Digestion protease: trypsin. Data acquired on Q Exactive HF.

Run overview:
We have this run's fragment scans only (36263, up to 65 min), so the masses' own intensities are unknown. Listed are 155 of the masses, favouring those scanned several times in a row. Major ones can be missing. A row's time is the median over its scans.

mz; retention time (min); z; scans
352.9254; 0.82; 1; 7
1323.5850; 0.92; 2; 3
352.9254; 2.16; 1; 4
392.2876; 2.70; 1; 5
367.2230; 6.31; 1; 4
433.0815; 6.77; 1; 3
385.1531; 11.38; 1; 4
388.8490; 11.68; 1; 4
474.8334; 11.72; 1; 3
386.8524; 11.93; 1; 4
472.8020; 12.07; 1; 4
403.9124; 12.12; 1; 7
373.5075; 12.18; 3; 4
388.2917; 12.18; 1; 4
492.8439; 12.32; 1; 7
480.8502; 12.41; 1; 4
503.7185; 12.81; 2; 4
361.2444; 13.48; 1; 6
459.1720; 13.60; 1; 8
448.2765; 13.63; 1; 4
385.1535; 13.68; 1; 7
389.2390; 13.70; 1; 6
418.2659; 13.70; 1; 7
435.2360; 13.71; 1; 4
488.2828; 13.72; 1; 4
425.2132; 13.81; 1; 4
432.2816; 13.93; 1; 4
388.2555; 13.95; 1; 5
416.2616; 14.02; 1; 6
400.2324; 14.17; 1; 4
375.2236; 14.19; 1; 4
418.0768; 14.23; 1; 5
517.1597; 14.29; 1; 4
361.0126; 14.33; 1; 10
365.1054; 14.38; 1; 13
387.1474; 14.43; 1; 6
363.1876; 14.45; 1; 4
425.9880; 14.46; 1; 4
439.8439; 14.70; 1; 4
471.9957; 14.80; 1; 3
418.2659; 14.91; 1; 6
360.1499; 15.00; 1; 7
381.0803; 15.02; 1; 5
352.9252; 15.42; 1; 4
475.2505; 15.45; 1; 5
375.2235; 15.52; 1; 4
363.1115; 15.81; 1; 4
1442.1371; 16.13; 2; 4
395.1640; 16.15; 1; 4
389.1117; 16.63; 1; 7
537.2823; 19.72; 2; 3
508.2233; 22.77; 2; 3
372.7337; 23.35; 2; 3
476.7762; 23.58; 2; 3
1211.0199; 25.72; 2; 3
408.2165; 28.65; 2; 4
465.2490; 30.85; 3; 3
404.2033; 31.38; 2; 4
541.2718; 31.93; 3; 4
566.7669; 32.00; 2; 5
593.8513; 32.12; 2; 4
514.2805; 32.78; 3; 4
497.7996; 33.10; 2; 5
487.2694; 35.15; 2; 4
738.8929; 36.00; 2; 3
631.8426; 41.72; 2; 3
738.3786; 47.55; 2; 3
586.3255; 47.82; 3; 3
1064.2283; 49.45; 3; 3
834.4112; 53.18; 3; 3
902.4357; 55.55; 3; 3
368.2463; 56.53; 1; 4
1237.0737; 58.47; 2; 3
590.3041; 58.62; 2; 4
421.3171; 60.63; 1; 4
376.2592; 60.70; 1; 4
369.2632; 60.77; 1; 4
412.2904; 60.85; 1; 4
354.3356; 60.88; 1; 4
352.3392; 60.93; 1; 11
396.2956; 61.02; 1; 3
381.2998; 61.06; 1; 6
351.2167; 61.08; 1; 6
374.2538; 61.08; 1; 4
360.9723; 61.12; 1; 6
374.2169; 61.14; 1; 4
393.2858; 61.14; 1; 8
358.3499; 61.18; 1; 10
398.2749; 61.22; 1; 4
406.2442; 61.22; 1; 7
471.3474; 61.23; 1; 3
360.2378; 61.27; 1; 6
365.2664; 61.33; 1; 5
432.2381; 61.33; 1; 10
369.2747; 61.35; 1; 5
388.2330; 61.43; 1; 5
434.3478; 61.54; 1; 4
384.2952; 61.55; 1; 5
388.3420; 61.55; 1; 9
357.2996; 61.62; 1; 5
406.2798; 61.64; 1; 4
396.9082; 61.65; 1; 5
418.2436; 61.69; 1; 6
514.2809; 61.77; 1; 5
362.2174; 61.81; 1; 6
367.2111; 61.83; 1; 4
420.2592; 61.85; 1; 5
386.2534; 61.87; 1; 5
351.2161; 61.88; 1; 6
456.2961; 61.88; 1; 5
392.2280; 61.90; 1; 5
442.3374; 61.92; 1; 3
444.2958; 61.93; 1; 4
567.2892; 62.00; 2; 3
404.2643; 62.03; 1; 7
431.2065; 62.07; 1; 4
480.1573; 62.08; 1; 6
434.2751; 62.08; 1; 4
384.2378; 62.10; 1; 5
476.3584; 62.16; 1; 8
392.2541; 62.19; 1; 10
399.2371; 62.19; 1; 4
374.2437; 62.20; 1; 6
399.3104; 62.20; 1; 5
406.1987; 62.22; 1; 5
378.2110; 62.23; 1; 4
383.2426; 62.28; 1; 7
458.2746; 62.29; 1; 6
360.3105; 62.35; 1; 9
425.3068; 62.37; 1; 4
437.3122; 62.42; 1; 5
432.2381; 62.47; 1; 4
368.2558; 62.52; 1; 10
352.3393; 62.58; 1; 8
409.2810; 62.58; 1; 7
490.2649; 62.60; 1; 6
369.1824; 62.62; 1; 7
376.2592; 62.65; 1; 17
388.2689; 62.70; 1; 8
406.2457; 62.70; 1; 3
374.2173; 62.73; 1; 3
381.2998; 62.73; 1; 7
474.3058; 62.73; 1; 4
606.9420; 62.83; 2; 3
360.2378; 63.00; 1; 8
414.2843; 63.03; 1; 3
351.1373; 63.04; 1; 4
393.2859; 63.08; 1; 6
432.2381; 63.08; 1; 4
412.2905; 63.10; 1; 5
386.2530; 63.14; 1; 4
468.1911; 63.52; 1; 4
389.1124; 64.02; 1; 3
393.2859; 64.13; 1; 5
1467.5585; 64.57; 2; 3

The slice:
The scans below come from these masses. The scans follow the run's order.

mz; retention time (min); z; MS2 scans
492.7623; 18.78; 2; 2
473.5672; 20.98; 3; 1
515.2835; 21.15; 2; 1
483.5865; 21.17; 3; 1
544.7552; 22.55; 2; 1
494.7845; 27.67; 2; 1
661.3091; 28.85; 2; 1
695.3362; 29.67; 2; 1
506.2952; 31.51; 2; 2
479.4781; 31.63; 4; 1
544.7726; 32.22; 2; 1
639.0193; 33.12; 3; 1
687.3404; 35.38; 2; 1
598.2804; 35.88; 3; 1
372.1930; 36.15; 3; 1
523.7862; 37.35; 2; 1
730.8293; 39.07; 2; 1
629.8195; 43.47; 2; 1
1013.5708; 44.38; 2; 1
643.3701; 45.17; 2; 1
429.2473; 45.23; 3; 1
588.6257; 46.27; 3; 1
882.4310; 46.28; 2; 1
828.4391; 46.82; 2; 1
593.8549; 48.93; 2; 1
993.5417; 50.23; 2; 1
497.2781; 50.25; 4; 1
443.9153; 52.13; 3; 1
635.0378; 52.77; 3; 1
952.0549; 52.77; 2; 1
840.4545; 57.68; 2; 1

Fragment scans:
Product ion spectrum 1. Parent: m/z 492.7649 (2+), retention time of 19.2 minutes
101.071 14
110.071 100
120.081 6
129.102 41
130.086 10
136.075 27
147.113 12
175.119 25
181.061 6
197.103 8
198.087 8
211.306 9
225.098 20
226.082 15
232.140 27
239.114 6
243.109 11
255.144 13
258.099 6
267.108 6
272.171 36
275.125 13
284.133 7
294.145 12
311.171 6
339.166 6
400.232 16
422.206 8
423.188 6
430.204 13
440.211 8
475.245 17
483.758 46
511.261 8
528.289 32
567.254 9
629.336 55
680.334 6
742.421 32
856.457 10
Top candidate: QNLTQQPR
Chance of being right: 99%
Annotation:
| m/z | ion |
|---|---|
| 101.071 | a(1) |
| 175.119 | y(1) |
| 225.098 | b(2)-H2O |
| 226.082 | b(2)-NH3 |
| 243.109 | b(2) |
| 255.144 | y(2)-NH3 |
| 272.171 | y(2) |
| 339.166 | b(3)-NH3 |
| 400.232 | y(3) |
| 440.211 | b(4)-NH3 |
| 483.758 | prec-H2O^2 |
| 511.261 | y(4)-NH3 |
| 528.289 | y(4) |
| 629.336 | y(5) |
| 742.421 | y(6) |
| 856.457 | y(7) |

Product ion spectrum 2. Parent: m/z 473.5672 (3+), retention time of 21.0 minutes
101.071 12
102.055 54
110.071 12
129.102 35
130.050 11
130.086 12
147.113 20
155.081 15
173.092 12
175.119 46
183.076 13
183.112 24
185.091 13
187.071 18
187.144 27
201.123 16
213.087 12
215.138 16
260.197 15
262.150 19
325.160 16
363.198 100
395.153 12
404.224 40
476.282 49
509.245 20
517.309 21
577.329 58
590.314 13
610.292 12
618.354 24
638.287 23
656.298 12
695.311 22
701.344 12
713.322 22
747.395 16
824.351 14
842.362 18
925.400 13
Top candidate: EGRPSEGETLTSR
Chance of being right: 99%
Annotation:
| m/z | ion |
|---|---|
| 102.055 | a(1) |
| 175.119 | y(1) |
| 185.091 | int PS |
| 187.071 | b(2) |
| 187.144 | int TL-CO |
| 215.138 | int TL |
| 262.150 | y(2) |
| 325.160 | b(3)-H2O |
| 363.198 | y(3) |
| 476.282 | y(4) |
| 509.245 | b(5)-H2O |
| 577.329 | y(5) |
| 638.287 | b(6)-H2O |
| 656.298 | b(6) |
| 695.311 | b(7)-H2O |
| 713.322 | b(7) |
| 824.351 | b(8)-H2O |
| 842.362 | b(8) |
| 925.400 | b(9)-H2O |

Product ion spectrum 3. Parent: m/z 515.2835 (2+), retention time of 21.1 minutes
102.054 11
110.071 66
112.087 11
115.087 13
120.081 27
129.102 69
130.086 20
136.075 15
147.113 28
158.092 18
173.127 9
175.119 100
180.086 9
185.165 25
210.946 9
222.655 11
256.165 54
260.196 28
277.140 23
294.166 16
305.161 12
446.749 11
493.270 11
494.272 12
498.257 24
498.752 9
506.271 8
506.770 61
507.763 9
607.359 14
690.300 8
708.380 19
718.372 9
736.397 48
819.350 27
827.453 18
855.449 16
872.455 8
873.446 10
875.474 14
Top candidate: HREITAFR
Chance of being right: 99%
Annotation:
| m/z | ion |
|---|---|
| 102.054 | immonium E |
| 110.071 | immonium H |
| 112.087 | immonium R-NH3 |
| 120.081 | immonium F |
| 158.092 | y(1)-NH3 |
| 175.119 | y(1) |
| 277.140 | b(2)-NH3 |
| 294.166 | b(2) |
| 305.161 | y(2)-NH3 |
| 446.749 | y(7)^2 |
| 494.272 | y(4) |
| 506.271 | prec-H2O^2 |
| 506.770 | prec-NH3^2 |
| 607.359 | y(5) |
| 708.380 | b(6) |
| 736.397 | y(6) |
| 827.453 | a(7) |
| 855.449 | b(7) |
| 875.474 | y(7)-NH3 |

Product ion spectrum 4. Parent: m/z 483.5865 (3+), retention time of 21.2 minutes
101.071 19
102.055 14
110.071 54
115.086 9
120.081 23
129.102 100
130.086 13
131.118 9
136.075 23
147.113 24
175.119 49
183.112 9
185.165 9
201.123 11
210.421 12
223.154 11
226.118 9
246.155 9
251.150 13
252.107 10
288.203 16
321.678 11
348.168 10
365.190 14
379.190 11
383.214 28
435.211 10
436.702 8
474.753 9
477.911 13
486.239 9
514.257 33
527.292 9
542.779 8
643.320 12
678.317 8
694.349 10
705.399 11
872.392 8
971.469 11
Top candidate: LNHLVDDKMHAR
Chance of being right: 99%
Annotation:
| m/z | ion |
|---|---|
| 110.071 | immonium H |
| 175.119 | y(1) |
| 223.154 | int HL-CO |
| 246.155 | y(2) |
| 251.150 | int HL |
| 252.107 | int NH |
| 321.678 | y(5)^2 |
| 348.168 | b(3)-NH3 |
| 365.190 | b(3) |
| 379.190 | y(6)^2 |
| 383.214 | y(3) |
| 436.702 | y(7)^2 |
| 477.911 | prec-NH3^3 |
| 486.239 | y(8)^2 |
| 514.257 | y(4) |
| 542.779 | y(9)^2 |
| 872.392 | y(7) |
| 971.469 | y(8) |

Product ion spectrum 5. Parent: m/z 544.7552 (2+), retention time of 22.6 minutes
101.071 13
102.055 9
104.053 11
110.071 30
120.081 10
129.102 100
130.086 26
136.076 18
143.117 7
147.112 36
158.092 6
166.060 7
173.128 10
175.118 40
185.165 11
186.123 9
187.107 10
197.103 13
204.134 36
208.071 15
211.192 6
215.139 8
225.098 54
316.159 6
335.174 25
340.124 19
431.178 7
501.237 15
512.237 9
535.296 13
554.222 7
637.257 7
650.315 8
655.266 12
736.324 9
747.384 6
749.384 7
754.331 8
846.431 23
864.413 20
Top candidate: SHDVDTVMGK
Chance of being right: 99%
Annotation:
| m/z | ion |
|---|---|
| 104.053 | immonium M |
| 110.071 | immonium H |
| 129.102 | y(1)-H2O |
| 130.086 | y(1)-NH3 |
| 147.112 | y(1) |
| 186.123 | y(2)-H2O |
| 187.107 | y(2)-NH3 |
| 197.103 | a(2) |
| 204.134 | y(2) |
| 225.098 | b(2) |
| 335.174 | y(3) |
| 340.124 | b(3) |
| 431.178 | int DVDT |
| 501.237 | y(9)^2 |
| 554.222 | b(5) |
| 637.257 | b(6)-H2O |
| 650.315 | y(6) |
| 655.266 | b(6) |
| 736.324 | b(7)-H2O |
| 749.384 | y(7) |
| 754.331 | b(7) |
| 864.413 | y(8) |

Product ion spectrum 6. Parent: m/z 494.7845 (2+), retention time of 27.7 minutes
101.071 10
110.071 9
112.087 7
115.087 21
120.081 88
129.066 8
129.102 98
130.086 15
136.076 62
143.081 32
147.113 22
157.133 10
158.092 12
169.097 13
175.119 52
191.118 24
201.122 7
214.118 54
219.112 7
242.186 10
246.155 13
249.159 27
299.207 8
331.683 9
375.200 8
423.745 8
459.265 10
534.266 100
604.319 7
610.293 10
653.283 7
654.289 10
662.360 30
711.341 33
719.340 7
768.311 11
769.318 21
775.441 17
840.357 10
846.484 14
Top candidate: AAALKPFDR
Chance of being right: 99%
Annotation:
| m/z | ion |
|---|---|
| 112.087 | immonium R-NH3 |
| 115.087 | a(2) |
| 120.081 | immonium F |
| 143.081 | b(2) |
| 158.092 | y(1)-NH3 |
| 175.119 | y(1) |
| 214.118 | b(3) |
| 242.186 | int LK |
| 331.683 | y(5)^2 |
| 423.745 | y(7)^2 |
| 459.265 | y(8)^2 |
| 534.266 | y(4) |
| 662.360 | y(5) |
| 775.441 | y(6) |
| 846.484 | y(7) |

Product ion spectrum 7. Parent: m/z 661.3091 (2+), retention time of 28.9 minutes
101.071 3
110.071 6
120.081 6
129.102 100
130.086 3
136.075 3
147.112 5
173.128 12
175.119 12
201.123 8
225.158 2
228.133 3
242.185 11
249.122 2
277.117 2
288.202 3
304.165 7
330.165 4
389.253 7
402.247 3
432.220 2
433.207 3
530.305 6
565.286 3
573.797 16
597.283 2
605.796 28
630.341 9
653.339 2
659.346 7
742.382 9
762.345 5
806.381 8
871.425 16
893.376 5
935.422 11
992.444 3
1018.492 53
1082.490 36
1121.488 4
Top candidate: TVEVMNTDAEGR
Chance of being right: 90%
Annotation:
| m/z | ion |
|---|---|
| 173.128 | a(2) |
| 175.119 | y(1) |
| 201.123 | b(2) |
| 330.165 | b(3) |
| 432.220 | y(4) |
| 893.376 | y(8) |
| 992.444 | y(9) |
| 1121.488 | y(10) |

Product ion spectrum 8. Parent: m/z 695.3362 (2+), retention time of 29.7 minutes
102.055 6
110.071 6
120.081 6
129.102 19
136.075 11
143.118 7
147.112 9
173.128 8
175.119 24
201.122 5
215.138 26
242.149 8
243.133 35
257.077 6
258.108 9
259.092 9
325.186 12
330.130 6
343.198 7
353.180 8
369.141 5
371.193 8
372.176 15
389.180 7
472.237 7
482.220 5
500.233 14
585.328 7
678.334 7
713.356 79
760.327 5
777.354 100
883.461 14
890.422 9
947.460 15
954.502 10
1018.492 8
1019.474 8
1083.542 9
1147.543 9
Top candidate: LEEAGIPTQM[+15.9949]ER
Chance of being right: 99%
Annotation:
| m/z | ion |
|---|---|
| 102.055 | immonium E |
| 175.119 | y(1) |
| 215.138 | a(2) |
| 242.149 | int AGI |
| 243.133 | b(2) |
| 258.108 | int EAG |
| 259.092 | int EE |
| 330.130 | int EEA |
| 371.193 | int EAGI |
| 372.176 | b(3) |
| 389.180 | y(6)^2 |
| 472.237 | a(5) |
| 482.220 | b(5)-H2O |
| 500.233 | b(5) |
| 713.356 | y(6)-CH4SO |
| 760.327 | y(6)-NH3 |
| 777.354 | y(6) |
| 883.461 | y(8)-CH4SO |
| 947.460 | y(8) |
| 954.502 | y(9)-CH4SO |
| 1018.492 | y(9) |
| 1083.542 | y(10)-CH4SO |
| 1147.543 | y(10) |

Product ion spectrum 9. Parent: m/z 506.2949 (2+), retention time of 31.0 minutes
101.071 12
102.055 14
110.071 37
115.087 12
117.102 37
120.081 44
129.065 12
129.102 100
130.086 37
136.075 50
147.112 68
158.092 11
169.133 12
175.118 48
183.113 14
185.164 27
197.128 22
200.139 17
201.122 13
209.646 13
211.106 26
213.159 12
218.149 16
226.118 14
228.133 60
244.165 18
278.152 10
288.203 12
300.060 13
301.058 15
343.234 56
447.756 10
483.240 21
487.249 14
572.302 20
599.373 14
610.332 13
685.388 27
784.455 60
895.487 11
Top candidate: VQVINDPVK
Chance of being right: 99%
Annotation:
| m/z | ion |
|---|---|
| 101.071 | immonium Q |
| 129.102 | y(1)-H2O |
| 130.086 | y(1)-NH3 |
| 147.112 | y(1) |
| 200.139 | a(2) |
| 211.106 | b(2)-NH3 |
| 228.133 | b(2) |
| 343.234 | y(3) |
| 447.756 | y(8)-H2O^2 |
| 572.302 | y(5) |
| 685.388 | y(6) |
| 784.455 | y(7) |
| 895.487 | y(8)-NH3 |

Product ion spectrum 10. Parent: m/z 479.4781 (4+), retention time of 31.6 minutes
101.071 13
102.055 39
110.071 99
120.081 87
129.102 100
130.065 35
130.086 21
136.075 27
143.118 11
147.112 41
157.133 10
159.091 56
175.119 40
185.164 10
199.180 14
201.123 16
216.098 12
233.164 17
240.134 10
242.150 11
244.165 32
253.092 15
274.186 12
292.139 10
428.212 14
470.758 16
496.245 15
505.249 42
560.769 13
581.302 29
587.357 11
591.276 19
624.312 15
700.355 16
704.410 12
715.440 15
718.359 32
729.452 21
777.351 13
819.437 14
Top candidate: KEFDAWEPGHHTGTFR
Chance of being right: 90%
Annotation:
| m/z | ion |
|---|---|
| 102.055 | immonium E |
| 110.071 | immonium H |
| 120.081 | immonium F |
| 159.091 | immonium W |
| 175.119 | y(1) |
| 240.134 | b(2)-H2O |
| 292.139 | int PGH |
| 428.212 | y(7)^2 |
| 496.245 | y(9)-H2O^2 |
| 505.249 | y(9)^2 |
| 560.769 | y(10)-H2O^2 |
| 581.302 | y(5) |
| 591.276 | b(5) |
| 700.355 | y(6)-H2O |
| 718.359 | y(6) |
| 777.351 | b(6) |

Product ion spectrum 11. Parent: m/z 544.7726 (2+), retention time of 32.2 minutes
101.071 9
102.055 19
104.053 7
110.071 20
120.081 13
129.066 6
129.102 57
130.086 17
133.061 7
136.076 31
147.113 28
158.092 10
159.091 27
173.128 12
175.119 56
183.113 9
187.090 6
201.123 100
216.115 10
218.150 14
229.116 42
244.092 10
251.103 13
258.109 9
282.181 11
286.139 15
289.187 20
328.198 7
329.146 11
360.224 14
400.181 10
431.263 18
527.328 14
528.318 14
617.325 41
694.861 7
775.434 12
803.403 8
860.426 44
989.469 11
Top candidate: VEGWADAAAAK
Chance of being right: 99%
Annotation:
| m/z | ion |
|---|---|
| 102.055 | immonium E |
| 129.102 | y(1)-H2O |
| 130.086 | y(1)-NH3 |
| 147.113 | y(1) |
| 159.091 | immonium W |
| 201.123 | a(2) |
| 218.150 | y(2) |
| 229.116 | b(2) |
| 258.109 | int ADA |
| 286.139 | b(3) |
| 289.187 | y(3) |
| 329.146 | int ADAA |
| 360.224 | y(4) |
| 431.263 | y(5) |
| 617.325 | y(7) |
| 803.403 | y(8) |
| 860.426 | y(9) |
| 989.469 | y(10) |

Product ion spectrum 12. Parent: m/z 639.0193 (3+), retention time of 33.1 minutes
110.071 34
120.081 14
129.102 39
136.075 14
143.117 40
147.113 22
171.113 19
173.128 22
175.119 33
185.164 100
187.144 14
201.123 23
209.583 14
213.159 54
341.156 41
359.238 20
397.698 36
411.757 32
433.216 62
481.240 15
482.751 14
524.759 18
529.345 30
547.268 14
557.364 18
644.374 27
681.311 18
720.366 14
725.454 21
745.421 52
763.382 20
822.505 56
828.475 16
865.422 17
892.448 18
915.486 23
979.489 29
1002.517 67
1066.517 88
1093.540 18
Top candidate: TGNRHDLAVEPPAPTVLK
Chance of being right: 90%
Annotation:
| m/z | ion |
|---|---|
| 110.071 | immonium H |
| 129.102 | y(1)-H2O |
| 147.113 | y(1) |
| 341.156 | b(6)^2 |
| 397.698 | b(7)^2 |
| 411.757 | y(8)^2 |
| 433.216 | b(8)^2 |
| 482.751 | b(9)^2 |
| 547.268 | b(10)^2 |
| 557.364 | y(5) |
| 681.311 | b(6) |
| 725.454 | y(7) |
| 822.505 | y(8) |
| 865.422 | b(8) |
| 1093.540 | b(10) |
Probable co-eluting peptide: VLSSM[+15.9949]TDAVLAR (2+), giving y(1) 175.119, b(2) 213.159, y(3) 359.238, y(5) 529.345, y(6) 644.374, y(7) 745.421, y(8) 892.448, y(9) 979.489, y(10) 1066.517

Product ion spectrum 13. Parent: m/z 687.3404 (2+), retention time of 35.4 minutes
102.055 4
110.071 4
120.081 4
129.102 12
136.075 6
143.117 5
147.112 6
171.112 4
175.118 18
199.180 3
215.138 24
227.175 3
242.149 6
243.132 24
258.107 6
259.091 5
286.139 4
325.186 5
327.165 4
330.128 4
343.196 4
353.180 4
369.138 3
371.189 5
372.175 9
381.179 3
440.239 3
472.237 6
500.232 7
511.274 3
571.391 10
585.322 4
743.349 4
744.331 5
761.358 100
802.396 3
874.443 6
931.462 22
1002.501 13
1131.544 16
Against scan 8, the neutral mass is about 15.99 Da lighter. Shared peaks include scan 8's b(2), b(3), b(5) and y(1). Shifted by that mass, divided by the ion's charge: scan 8's y(6) to 761.358, y(6)^2 to 381.179, y(8) to 931.462, y(9) to 1002.501, y(10) to 1131.544.
Top candidate: LEEAGIPTQMER
Chance of being right: 99%
Annotation:
| m/z | ion |
|---|---|
| 102.055 | immonium E |
| 143.117 | int GI-CO |
| 171.112 | int GI |
| 175.118 | y(1) |
| 215.138 | a(2) |
| 242.149 | int AGI |
| 243.132 | b(2) |
| 258.107 | int EAG |
| 259.091 | int EE |
| 327.165 | int PTQ |
| 330.128 | int EEA |
| 371.189 | int EAGI |
| 372.175 | b(3) |
| 381.179 | y(6)^2 |
| 472.237 | a(5) |
| 500.232 | b(5) |
| 743.349 | y(6)-H2O |
| 744.331 | y(6)-NH3 |
| 761.358 | y(6) |
| 874.443 | y(7) |
| 931.462 | y(8) |
| 1002.501 | y(9) |
| 1131.544 | y(10) |

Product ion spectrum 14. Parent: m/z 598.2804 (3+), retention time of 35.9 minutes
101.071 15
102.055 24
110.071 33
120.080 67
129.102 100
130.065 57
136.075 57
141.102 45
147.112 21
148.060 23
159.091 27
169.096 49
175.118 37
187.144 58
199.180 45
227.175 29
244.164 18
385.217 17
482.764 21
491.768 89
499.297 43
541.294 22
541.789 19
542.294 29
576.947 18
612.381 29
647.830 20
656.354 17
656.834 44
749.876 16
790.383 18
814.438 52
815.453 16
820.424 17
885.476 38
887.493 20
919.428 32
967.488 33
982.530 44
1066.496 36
Top candidate: RIDKEGVFHTEWM[+15.9949]E
Chance of being right: 90%
Annotation:
| m/z | ion |
|---|---|
| 102.055 | immonium E |
| 110.071 | immonium H |
| 120.080 | immonium F |
| 148.060 | y(1) |
| 159.091 | immonium W |
| 385.217 | b(3) |
| 541.789 | b(9)^2 |
| 576.947 | prec-CH4SO^3 |
| 647.830 | b(11)-H2O^2 |
| 656.834 | b(11)^2 |
| 749.876 | b(12)^2 |

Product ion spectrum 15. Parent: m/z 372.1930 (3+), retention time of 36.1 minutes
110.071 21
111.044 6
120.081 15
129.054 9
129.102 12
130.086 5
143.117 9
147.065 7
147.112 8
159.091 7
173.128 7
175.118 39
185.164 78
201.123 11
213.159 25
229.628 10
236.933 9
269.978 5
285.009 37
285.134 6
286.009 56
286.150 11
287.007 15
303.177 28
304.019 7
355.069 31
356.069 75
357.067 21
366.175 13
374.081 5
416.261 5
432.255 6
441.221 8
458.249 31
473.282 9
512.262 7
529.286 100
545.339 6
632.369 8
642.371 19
Top candidate: DIHFEGLQR
Chance of being right: 99%
Annotation:
| m/z | ion |
|---|---|
| 110.071 | immonium H |
| 120.081 | immonium F |
| 175.118 | y(1) |
| 201.123 | a(2) |
| 286.150 | y(2)-NH3 |
| 303.177 | y(2) |
| 366.175 | b(3) |
| 416.261 | y(3) |
| 473.282 | y(4) |

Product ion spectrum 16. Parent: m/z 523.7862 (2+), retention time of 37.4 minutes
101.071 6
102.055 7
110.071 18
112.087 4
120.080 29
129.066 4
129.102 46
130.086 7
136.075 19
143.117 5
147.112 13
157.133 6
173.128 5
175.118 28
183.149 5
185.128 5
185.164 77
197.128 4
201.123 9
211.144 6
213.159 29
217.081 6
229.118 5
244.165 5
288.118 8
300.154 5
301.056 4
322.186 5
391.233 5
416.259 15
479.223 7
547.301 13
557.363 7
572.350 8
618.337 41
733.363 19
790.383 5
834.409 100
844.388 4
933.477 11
Top candidate: IVTDAMGALR
Chance of being right: 99%
Annotation:
| m/z | ion |
|---|---|
| 101.071 | int GA-CO |
| 112.087 | immonium R-NH3 |
| 129.066 | int GA |
| 157.133 | int AL-CO |
| 173.128 | int VT-CO |
| 175.118 | y(1) |
| 185.128 | int AL |
| 185.164 | a(2) |
| 201.123 | int VT |
| 213.159 | b(2) |
| 217.081 | int TD |
| 288.118 | int TDA |
| 416.259 | y(4) |
| 547.301 | y(5) |
| 618.337 | y(6) |
| 733.363 | y(7) |
| 834.409 | y(8) |
| 933.477 | y(9) |

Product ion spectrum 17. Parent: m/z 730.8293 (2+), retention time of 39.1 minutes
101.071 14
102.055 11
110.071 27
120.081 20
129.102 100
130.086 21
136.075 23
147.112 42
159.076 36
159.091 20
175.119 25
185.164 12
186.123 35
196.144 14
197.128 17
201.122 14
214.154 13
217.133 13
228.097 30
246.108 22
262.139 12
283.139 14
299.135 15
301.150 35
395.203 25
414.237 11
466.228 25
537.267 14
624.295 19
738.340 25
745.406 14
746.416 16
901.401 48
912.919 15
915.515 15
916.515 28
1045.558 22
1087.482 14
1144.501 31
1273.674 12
Top candidate: TGSAGWYNSAGFDK
Chance of being right: 99%
Annotation:
| m/z | ion |
|---|---|
| 120.081 | immonium F |
| 129.102 | y(1)-H2O |
| 130.086 | y(1)-NH3 |
| 136.075 | immonium Y |
| 147.112 | y(1) |
| 159.076 | b(2) |
| 159.091 | immonium W |
| 228.097 | b(3)-H2O |
| 246.108 | b(3) |
| 262.139 | y(2) |
| 299.135 | b(4)-H2O |
| 466.228 | y(4) |
| 537.267 | y(5) |
| 624.295 | y(6) |
| 738.340 | y(7) |
| 901.401 | y(8) |
| 1087.482 | y(9) |
| 1144.501 | y(10) |

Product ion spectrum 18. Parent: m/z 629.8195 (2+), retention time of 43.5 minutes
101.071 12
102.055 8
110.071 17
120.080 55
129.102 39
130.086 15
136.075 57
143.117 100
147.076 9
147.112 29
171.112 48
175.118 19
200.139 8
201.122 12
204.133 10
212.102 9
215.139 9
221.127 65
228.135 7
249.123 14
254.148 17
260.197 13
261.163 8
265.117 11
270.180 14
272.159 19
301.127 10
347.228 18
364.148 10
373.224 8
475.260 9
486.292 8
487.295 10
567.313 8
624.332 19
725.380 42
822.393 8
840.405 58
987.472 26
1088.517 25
Top candidate: GITFDTGGYSLK
Chance of being right: 99%
Annotation:
| m/z | ion |
|---|---|
| 120.080 | immonium F |
| 129.102 | y(1)-H2O |
| 130.086 | y(1)-NH3 |
| 136.075 | immonium Y |
| 143.117 | a(2) |
| 147.112 | y(1) |
| 171.112 | b(2) |
| 201.122 | int SL |
| 215.139 | int IT |
| 221.127 | int TF-CO |
| 249.123 | int TF |
| 254.148 | b(3)-H2O |
| 260.197 | y(2) |
| 272.159 | b(3) |
| 347.228 | y(3) |
| 364.148 | int TFD |
| 567.313 | y(5) |
| 624.332 | y(6) |
| 725.380 | y(7) |
| 822.393 | y(8)-H2O |
| 840.405 | y(8) |
| 987.472 | y(9) |
| 1088.517 | y(10) |

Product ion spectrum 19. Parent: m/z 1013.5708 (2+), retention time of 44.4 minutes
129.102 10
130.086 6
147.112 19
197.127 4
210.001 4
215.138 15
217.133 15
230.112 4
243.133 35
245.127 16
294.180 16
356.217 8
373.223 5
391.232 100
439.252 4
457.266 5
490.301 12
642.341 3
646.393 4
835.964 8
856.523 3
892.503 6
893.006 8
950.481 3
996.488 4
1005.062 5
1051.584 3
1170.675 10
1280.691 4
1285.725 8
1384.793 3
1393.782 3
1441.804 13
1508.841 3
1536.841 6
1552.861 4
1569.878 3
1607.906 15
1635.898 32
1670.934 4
Top candidate: IEITQGVDSARPIGVVPFK
Chance of being right: 99%
Annotation:
| m/z | ion |
|---|---|
| 129.102 | y(1)-H2O |
| 130.086 | y(1)-NH3 |
| 147.112 | y(1) |
| 197.127 | int VP |
| 215.138 | a(2) |
| 217.133 | int PF-CO |
| 230.112 | int TQ |
| 243.133 | b(2) |
| 245.127 | int PF |
| 294.180 | y(2) |
| 356.217 | b(3) |
| 373.223 | y(3)-H2O |
| 391.232 | y(3) |
| 439.252 | b(4)-H2O |
| 457.266 | b(4) |
| 490.301 | y(4) |
| 642.341 | b(6) |
| 646.393 | y(6) |
| 835.964 | y(16)^2 |
| 856.523 | y(8) |
| 892.503 | y(17)^2 |
| 893.006 | y(17)^2 13C |
| 996.488 | b(10)-H2O |
| 1005.062 | prec-NH3^2 |
| 1285.725 | y(12) |
| 1384.793 | y(13) |
| 1441.804 | y(14) |
| 1508.841 | a(15) |
| 1536.841 | b(15) |
| 1552.861 | y(15)-NH3 |
| 1569.878 | y(15) |
| 1607.906 | a(16) |
| 1635.898 | b(16) |
| 1670.934 | y(16) |

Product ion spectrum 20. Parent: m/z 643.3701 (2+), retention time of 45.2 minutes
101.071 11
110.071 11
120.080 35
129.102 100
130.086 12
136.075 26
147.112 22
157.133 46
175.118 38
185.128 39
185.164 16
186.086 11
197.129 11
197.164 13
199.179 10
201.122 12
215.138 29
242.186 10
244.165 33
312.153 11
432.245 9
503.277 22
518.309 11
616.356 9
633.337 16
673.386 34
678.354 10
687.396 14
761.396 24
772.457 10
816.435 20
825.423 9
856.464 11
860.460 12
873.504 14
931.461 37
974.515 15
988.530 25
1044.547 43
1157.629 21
Top candidate: KLIDEAIAWAR
Chance of being right: 99%
Annotation:
| m/z | ion |
|---|---|
| 175.118 | y(1) |
| 242.186 | b(2) |
| 503.277 | y(4) |
| 616.356 | y(5) |
| 687.396 | y(6) |
| 816.435 | y(7) |
| 931.461 | y(8) |
| 1044.547 | y(9) |
| 1157.629 | y(10) |

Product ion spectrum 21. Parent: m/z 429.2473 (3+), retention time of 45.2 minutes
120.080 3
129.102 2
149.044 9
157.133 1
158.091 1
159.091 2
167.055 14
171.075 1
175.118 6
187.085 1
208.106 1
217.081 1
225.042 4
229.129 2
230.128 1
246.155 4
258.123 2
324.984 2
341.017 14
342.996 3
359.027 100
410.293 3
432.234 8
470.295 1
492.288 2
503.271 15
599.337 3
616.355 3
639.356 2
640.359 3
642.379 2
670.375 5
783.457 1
The same neutral mass as scan 20, at another charge and at about the same time. Shared peaks include scan 20's y(1), y(4) and y(5).
Top candidate: KLIDEAIAWAR
Chance of being right: 99%
Annotation:
| m/z | ion |
|---|---|
| 158.091 | y(1)-NH3 |
| 159.091 | immonium W |
| 175.118 | y(1) |
| 208.106 | y(3)-NH3^2 |
| 229.129 | y(2)-NH3 |
| 246.155 | y(2) |
| 432.234 | y(3) |
| 470.295 | b(4) |
| 503.271 | y(4) |
| 599.337 | b(5) |
| 616.355 | y(5) |
| 642.379 | a(6) |
| 670.375 | b(6) |
| 783.457 | b(7) |

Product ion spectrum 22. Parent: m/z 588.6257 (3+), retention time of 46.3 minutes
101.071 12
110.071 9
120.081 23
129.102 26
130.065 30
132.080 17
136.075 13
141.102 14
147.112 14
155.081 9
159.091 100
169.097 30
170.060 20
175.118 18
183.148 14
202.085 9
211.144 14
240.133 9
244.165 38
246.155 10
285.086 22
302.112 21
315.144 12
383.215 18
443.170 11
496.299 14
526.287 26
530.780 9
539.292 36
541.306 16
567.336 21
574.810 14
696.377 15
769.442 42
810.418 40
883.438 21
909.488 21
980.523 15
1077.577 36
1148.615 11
Top candidate: WDWQAPAVNEALHAR
Chance of being right: 99%
Annotation:
| m/z | ion |
|---|---|
| 101.071 | immonium Q |
| 110.071 | immonium H |
| 141.102 | int AP-CO |
| 159.091 | immonium W |
| 169.097 | int AP |
| 175.118 | y(1) |
| 240.133 | int APA |
| 246.155 | y(2) |
| 302.112 | b(2) |
| 315.144 | int WQ |
| 383.215 | y(3) |
| 496.299 | y(4) |
| 530.780 | y(10)-NH3^2 |
| 539.292 | y(10)^2 |
| 567.336 | y(5) |
| 574.810 | y(11)^2 |
| 696.377 | y(6) |
| 810.418 | y(7) |
| 909.488 | y(8) |
| 980.523 | y(9) |
| 1077.577 | y(10) |
| 1148.615 | y(11) |

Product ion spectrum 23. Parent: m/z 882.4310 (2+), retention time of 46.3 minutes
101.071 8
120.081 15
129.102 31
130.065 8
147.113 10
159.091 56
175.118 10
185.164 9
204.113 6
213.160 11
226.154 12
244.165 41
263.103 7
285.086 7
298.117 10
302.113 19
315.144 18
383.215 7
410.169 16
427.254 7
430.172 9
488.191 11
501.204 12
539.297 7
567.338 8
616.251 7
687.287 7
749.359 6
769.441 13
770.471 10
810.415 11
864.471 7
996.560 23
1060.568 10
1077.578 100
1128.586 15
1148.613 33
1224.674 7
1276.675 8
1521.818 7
The same neutral mass as scan 22, at another charge and at about the same time. The peaks in common include scan 22's b(2), y(1), y(3), y(5), y(7), y(10), y(10)^2 and y(11).
Top candidate: WDWQAPAVNEALHAR
Chance of being right: 99%
Annotation:
| m/z | ion |
|---|---|
| 101.071 | immonium Q |
| 159.091 | immonium W |
| 175.118 | y(1) |
| 302.113 | b(2) |
| 315.144 | int WQ |
| 383.215 | y(3) |
| 430.172 | int DWQ |
| 488.191 | b(3) |
| 501.204 | int DWQA |
| 539.297 | y(10)^2 |
| 567.338 | y(5) |
| 616.251 | b(4) |
| 687.287 | b(5) |
| 810.415 | y(7) |
| 1077.578 | y(10) |
| 1148.613 | y(11) |
| 1276.675 | y(12) |

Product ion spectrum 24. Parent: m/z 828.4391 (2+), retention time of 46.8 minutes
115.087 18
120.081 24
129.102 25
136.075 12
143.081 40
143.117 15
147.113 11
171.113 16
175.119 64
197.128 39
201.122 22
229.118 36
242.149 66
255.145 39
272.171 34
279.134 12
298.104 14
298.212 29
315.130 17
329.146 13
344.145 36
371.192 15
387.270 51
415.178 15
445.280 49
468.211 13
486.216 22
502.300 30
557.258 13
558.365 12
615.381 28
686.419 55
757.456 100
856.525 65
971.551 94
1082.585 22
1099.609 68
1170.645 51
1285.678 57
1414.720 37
Top candidate: AAVEDAQDVAALDLVR
Chance of being right: 90%
Annotation:
| m/z | ion |
|---|---|
| 115.087 | a(2) |
| 143.081 | b(2) |
| 143.117 | int AV-CO |
| 171.113 | int AV |
| 175.119 | y(1) |
| 201.122 | int VE-CO |
| 229.118 | int VE |
| 242.149 | b(3) |
| 315.130 | int DAQ |
| 344.145 | int VED |
| 371.192 | b(4) |
| 387.270 | y(3) |
| 415.178 | int AVED |
| 468.211 | b(5)-H2O |
| 486.216 | b(5) |
| 502.300 | y(4) |
| 557.258 | b(6) |
| 615.381 | y(5) |
| 686.419 | y(6) |
| 757.456 | y(7) |
| 856.525 | y(8) |
| 971.551 | y(9) |
| 1082.585 | y(10)-NH3 |
| 1099.609 | y(10) |
| 1170.645 | y(11) |
| 1285.678 | y(12) |
| 1414.720 | y(13) |

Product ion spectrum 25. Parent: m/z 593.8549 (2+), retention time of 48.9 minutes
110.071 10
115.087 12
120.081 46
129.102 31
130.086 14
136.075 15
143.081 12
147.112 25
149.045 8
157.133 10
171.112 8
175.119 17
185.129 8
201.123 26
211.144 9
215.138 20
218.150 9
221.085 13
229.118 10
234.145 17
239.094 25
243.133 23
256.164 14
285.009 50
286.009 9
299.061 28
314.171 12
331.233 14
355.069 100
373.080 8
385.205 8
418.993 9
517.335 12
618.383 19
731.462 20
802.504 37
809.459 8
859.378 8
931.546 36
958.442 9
Top candidate: no peptide assigned

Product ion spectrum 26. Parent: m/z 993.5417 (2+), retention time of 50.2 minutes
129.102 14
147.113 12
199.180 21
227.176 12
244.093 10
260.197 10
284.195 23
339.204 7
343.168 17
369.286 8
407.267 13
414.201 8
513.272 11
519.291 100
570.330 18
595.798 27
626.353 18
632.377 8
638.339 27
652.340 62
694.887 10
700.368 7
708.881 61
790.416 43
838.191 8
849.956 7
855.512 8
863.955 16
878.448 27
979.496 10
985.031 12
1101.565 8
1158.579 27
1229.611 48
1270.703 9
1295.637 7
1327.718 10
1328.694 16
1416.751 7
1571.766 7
Top candidate: RADAVLHDTPNILYFIK
Chance of being right: 99%
Annotation:
| m/z | ion |
|---|---|
| 129.102 | y(1)-H2O |
| 147.113 | y(1) |
| 199.180 | int IL-CO |
| 227.176 | int IL |
| 260.197 | y(2) |
| 284.195 | int AVL |
| 343.168 | b(3) |
| 407.267 | y(3) |
| 513.272 | b(5) |
| 570.330 | y(4) |
| 595.798 | b(11)^2 |
| 626.353 | b(6) |
| 652.340 | b(12)^2 |
| 700.368 | b(13)-NH3^2 |
| 708.881 | b(13)^2 |
| 790.416 | b(14)^2 |
| 863.955 | b(15)^2 |
| 878.448 | b(8) |
| 979.496 | b(9) |
| 985.031 | prec-NH3^2 |
| 1416.751 | b(13) |

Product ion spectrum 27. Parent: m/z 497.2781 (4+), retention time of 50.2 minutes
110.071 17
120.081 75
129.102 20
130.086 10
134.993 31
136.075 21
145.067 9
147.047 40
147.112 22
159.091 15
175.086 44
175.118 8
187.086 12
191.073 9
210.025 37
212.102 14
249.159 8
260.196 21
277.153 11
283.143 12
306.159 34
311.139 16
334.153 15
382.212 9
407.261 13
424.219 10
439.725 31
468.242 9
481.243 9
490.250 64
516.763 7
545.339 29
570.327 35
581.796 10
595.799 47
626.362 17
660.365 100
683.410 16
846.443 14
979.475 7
The same neutral mass as scan 26, in a different charge state and at about the same time. The peaks in common include scan 26's b(6), b(11)^2, y(1), y(2), y(3) and y(4).
Top candidate: RADAVLHDTPNILYFIK
Chance of being right: 99%
Annotation:
| m/z | ion |
|---|---|
| 110.071 | immonium H |
| 120.081 | immonium F |
| 129.102 | y(1)-H2O |
| 130.086 | y(1)-NH3 |
| 136.075 | immonium Y |
| 147.112 | y(1) |
| 212.102 | int PN |
| 260.196 | y(2) |
| 277.153 | y(4)-NH3^2 |
| 283.143 | int YF-CO |
| 311.139 | int YF |
| 382.212 | b(7)^2 |
| 407.261 | y(3) |
| 424.219 | int LYF |
| 439.725 | b(8)^2 |
| 481.243 | b(9)-H2O^2 |
| 490.250 | b(9)^2 |
| 570.327 | y(4) |
| 595.799 | b(11)^2 |
| 626.362 | b(6) |
| 683.410 | y(5) |

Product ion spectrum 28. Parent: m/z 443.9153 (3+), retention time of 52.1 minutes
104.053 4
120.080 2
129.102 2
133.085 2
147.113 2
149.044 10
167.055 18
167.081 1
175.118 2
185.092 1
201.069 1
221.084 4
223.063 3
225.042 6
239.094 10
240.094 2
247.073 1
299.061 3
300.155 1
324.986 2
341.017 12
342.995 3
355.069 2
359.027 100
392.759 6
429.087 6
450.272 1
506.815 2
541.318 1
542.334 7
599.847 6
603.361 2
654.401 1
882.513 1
Top candidate: MDALDLLLNRR
Chance of being right: 90%
Annotation:
| m/z | ion |
|---|---|
| 104.053 | immonium M |
| 175.118 | y(1) |
| 247.073 | b(2) |
| 392.759 | y(6)^2 |
| 450.272 | y(7)^2 |
| 506.815 | y(8)^2 |
| 541.318 | y(4)-NH3 |
| 542.334 | y(9)^2 |
| 599.847 | y(10)^2 |
| 654.401 | y(5)-NH3 |
| 882.513 | y(7)-NH3 |

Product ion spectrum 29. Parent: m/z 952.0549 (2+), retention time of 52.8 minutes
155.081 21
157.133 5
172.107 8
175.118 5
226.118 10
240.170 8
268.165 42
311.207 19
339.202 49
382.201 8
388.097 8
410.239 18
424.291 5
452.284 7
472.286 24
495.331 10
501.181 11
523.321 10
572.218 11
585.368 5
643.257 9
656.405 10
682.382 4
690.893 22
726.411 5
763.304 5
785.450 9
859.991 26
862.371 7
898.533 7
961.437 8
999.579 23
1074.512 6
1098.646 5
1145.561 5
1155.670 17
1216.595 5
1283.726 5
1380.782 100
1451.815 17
Top candidate: ALPGLAPQGVTIEALPSIR
Chance of being right: 99%
Annotation:
| m/z | ion |
|---|---|
| 155.081 | int PG |
| 157.133 | a(2) |
| 175.118 | y(1) |
| 226.118 | int PQ |
| 268.165 | int LPG |
| 311.207 | a(4) |
| 339.202 | b(4) |
| 410.239 | int LAPQ |
| 424.291 | a(5) |
| 452.284 | b(5) |
| 472.286 | y(4) |
| 523.321 | b(6) |
| 585.368 | y(5) |
| 656.405 | y(6) |
| 682.382 | y(13)-NH3^2 |
| 690.893 | y(13)^2 |
| 726.411 | y(14)^2 |
| 785.450 | y(7) |
| 859.991 | y(17)^2 |
| 898.533 | y(8) |
| 999.579 | y(9) |
| 1098.646 | y(10) |
| 1155.670 | y(11) |
| 1283.726 | y(12) |
| 1380.782 | y(13) |
| 1451.815 | y(14) |

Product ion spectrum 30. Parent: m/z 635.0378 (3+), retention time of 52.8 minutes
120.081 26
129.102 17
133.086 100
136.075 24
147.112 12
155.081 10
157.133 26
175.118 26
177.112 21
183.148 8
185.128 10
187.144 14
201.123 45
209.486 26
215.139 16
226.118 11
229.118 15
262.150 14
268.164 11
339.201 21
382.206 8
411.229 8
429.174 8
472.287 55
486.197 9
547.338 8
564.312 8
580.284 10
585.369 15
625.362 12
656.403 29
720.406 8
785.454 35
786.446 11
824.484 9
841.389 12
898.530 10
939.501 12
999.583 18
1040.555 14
Same neutral mass as scan 29, at another charge and at about the same time. Shared peaks include that scan's b(4), y(1), y(4), y(5), y(6), y(7), y(8) and y(9).
Top candidate: ALPGLAPQGVTIEALPSIR
Chance of being right: 99%
Annotation:
| m/z | ion |
|---|---|
| 157.133 | a(2) |
| 175.118 | y(1) |
| 185.128 | b(2) |
| 268.164 | int LPG |
| 339.201 | b(4) |
| 382.206 | int PQGV |
| 472.287 | y(4) |
| 564.312 | int PGLAPQ |
| 585.369 | y(5) |
| 656.403 | y(6) |
| 785.454 | y(7) |
| 898.530 | y(8) |
| 999.583 | y(9) |

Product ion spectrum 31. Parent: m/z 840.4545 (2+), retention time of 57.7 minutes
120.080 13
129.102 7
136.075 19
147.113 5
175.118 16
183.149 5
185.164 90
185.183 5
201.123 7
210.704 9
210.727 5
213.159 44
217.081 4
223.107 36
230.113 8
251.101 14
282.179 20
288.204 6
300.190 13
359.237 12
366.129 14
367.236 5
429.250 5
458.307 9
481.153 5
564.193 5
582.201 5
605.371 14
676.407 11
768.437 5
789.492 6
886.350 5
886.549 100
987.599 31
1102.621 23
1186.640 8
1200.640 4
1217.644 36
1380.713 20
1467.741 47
Top candidate: VISYDDTPLAFVALR
Chance of being right: 99%
Annotation:
| m/z | ion |
|---|---|
| 120.080 | immonium F |
| 136.075 | immonium Y |
| 175.118 | y(1) |
| 185.164 | a(2) |
| 201.123 | int IS |
| 213.159 | b(2) |
| 217.081 | int DT |
| 223.107 | int SY-CO |
| 251.101 | int SY |
| 282.179 | b(3)-H2O |
| 288.204 | y(2) |
| 300.190 | b(3) |
| 359.237 | y(3) |
| 366.129 | int SYD |
| 429.250 | int PLAF |
| 458.307 | y(4) |
| 481.153 | int SYDD |
| 605.371 | y(5) |
| 676.407 | y(6) |
| 789.492 | y(7) |
| 886.549 | y(8) |
| 987.599 | y(9) |
| 1102.621 | y(10) |
| 1217.644 | y(11) |
| 1380.713 | y(12) |
| 1467.741 | y(13) |

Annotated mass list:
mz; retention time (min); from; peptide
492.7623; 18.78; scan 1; QNLTQQPR
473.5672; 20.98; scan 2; EGRPSEGETLTSR
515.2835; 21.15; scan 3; HREITAFR
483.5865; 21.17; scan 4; LNHLVDDKMHAR
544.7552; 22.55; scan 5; SHDVDTVMGK
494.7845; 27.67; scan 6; AAALKPFDR
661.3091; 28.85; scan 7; TVEVMNTDAEGR
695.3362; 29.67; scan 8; LEEAGIPTQM[+15.9949]ER
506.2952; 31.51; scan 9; VQVINDPVK
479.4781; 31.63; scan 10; KEFDAWEPGHHTGTFR
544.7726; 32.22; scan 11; VEGWADAAAAK
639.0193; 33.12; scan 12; TGNRHDLAVEPPAPTVLK
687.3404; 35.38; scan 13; LEEAGIPTQMER
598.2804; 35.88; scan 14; RIDKEGVFHTEWM[+15.9949]E
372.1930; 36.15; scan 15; DIHFEGLQR
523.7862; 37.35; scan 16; IVTDAMGALR
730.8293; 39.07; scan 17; TGSAGWYNSAGFDK
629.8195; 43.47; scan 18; GITFDTGGYSLK
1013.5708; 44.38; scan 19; IEITQGVDSARPIGVVPFK
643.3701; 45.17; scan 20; KLIDEAIAWAR
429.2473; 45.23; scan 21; KLIDEAIAWAR
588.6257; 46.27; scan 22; WDWQAPAVNEALHAR
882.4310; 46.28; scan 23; WDWQAPAVNEALHAR
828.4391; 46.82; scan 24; AAVEDAQDVAALDLVR
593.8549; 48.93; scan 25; not assigned
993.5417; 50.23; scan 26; RADAVLHDTPNILYFIK
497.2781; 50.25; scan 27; RADAVLHDTPNILYFIK
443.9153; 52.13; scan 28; MDALDLLLNRR
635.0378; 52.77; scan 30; ALPGLAPQGVTIEALPSIR
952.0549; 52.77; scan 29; ALPGLAPQGVTIEALPSIR
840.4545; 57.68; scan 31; VISYDDTPLAFVALR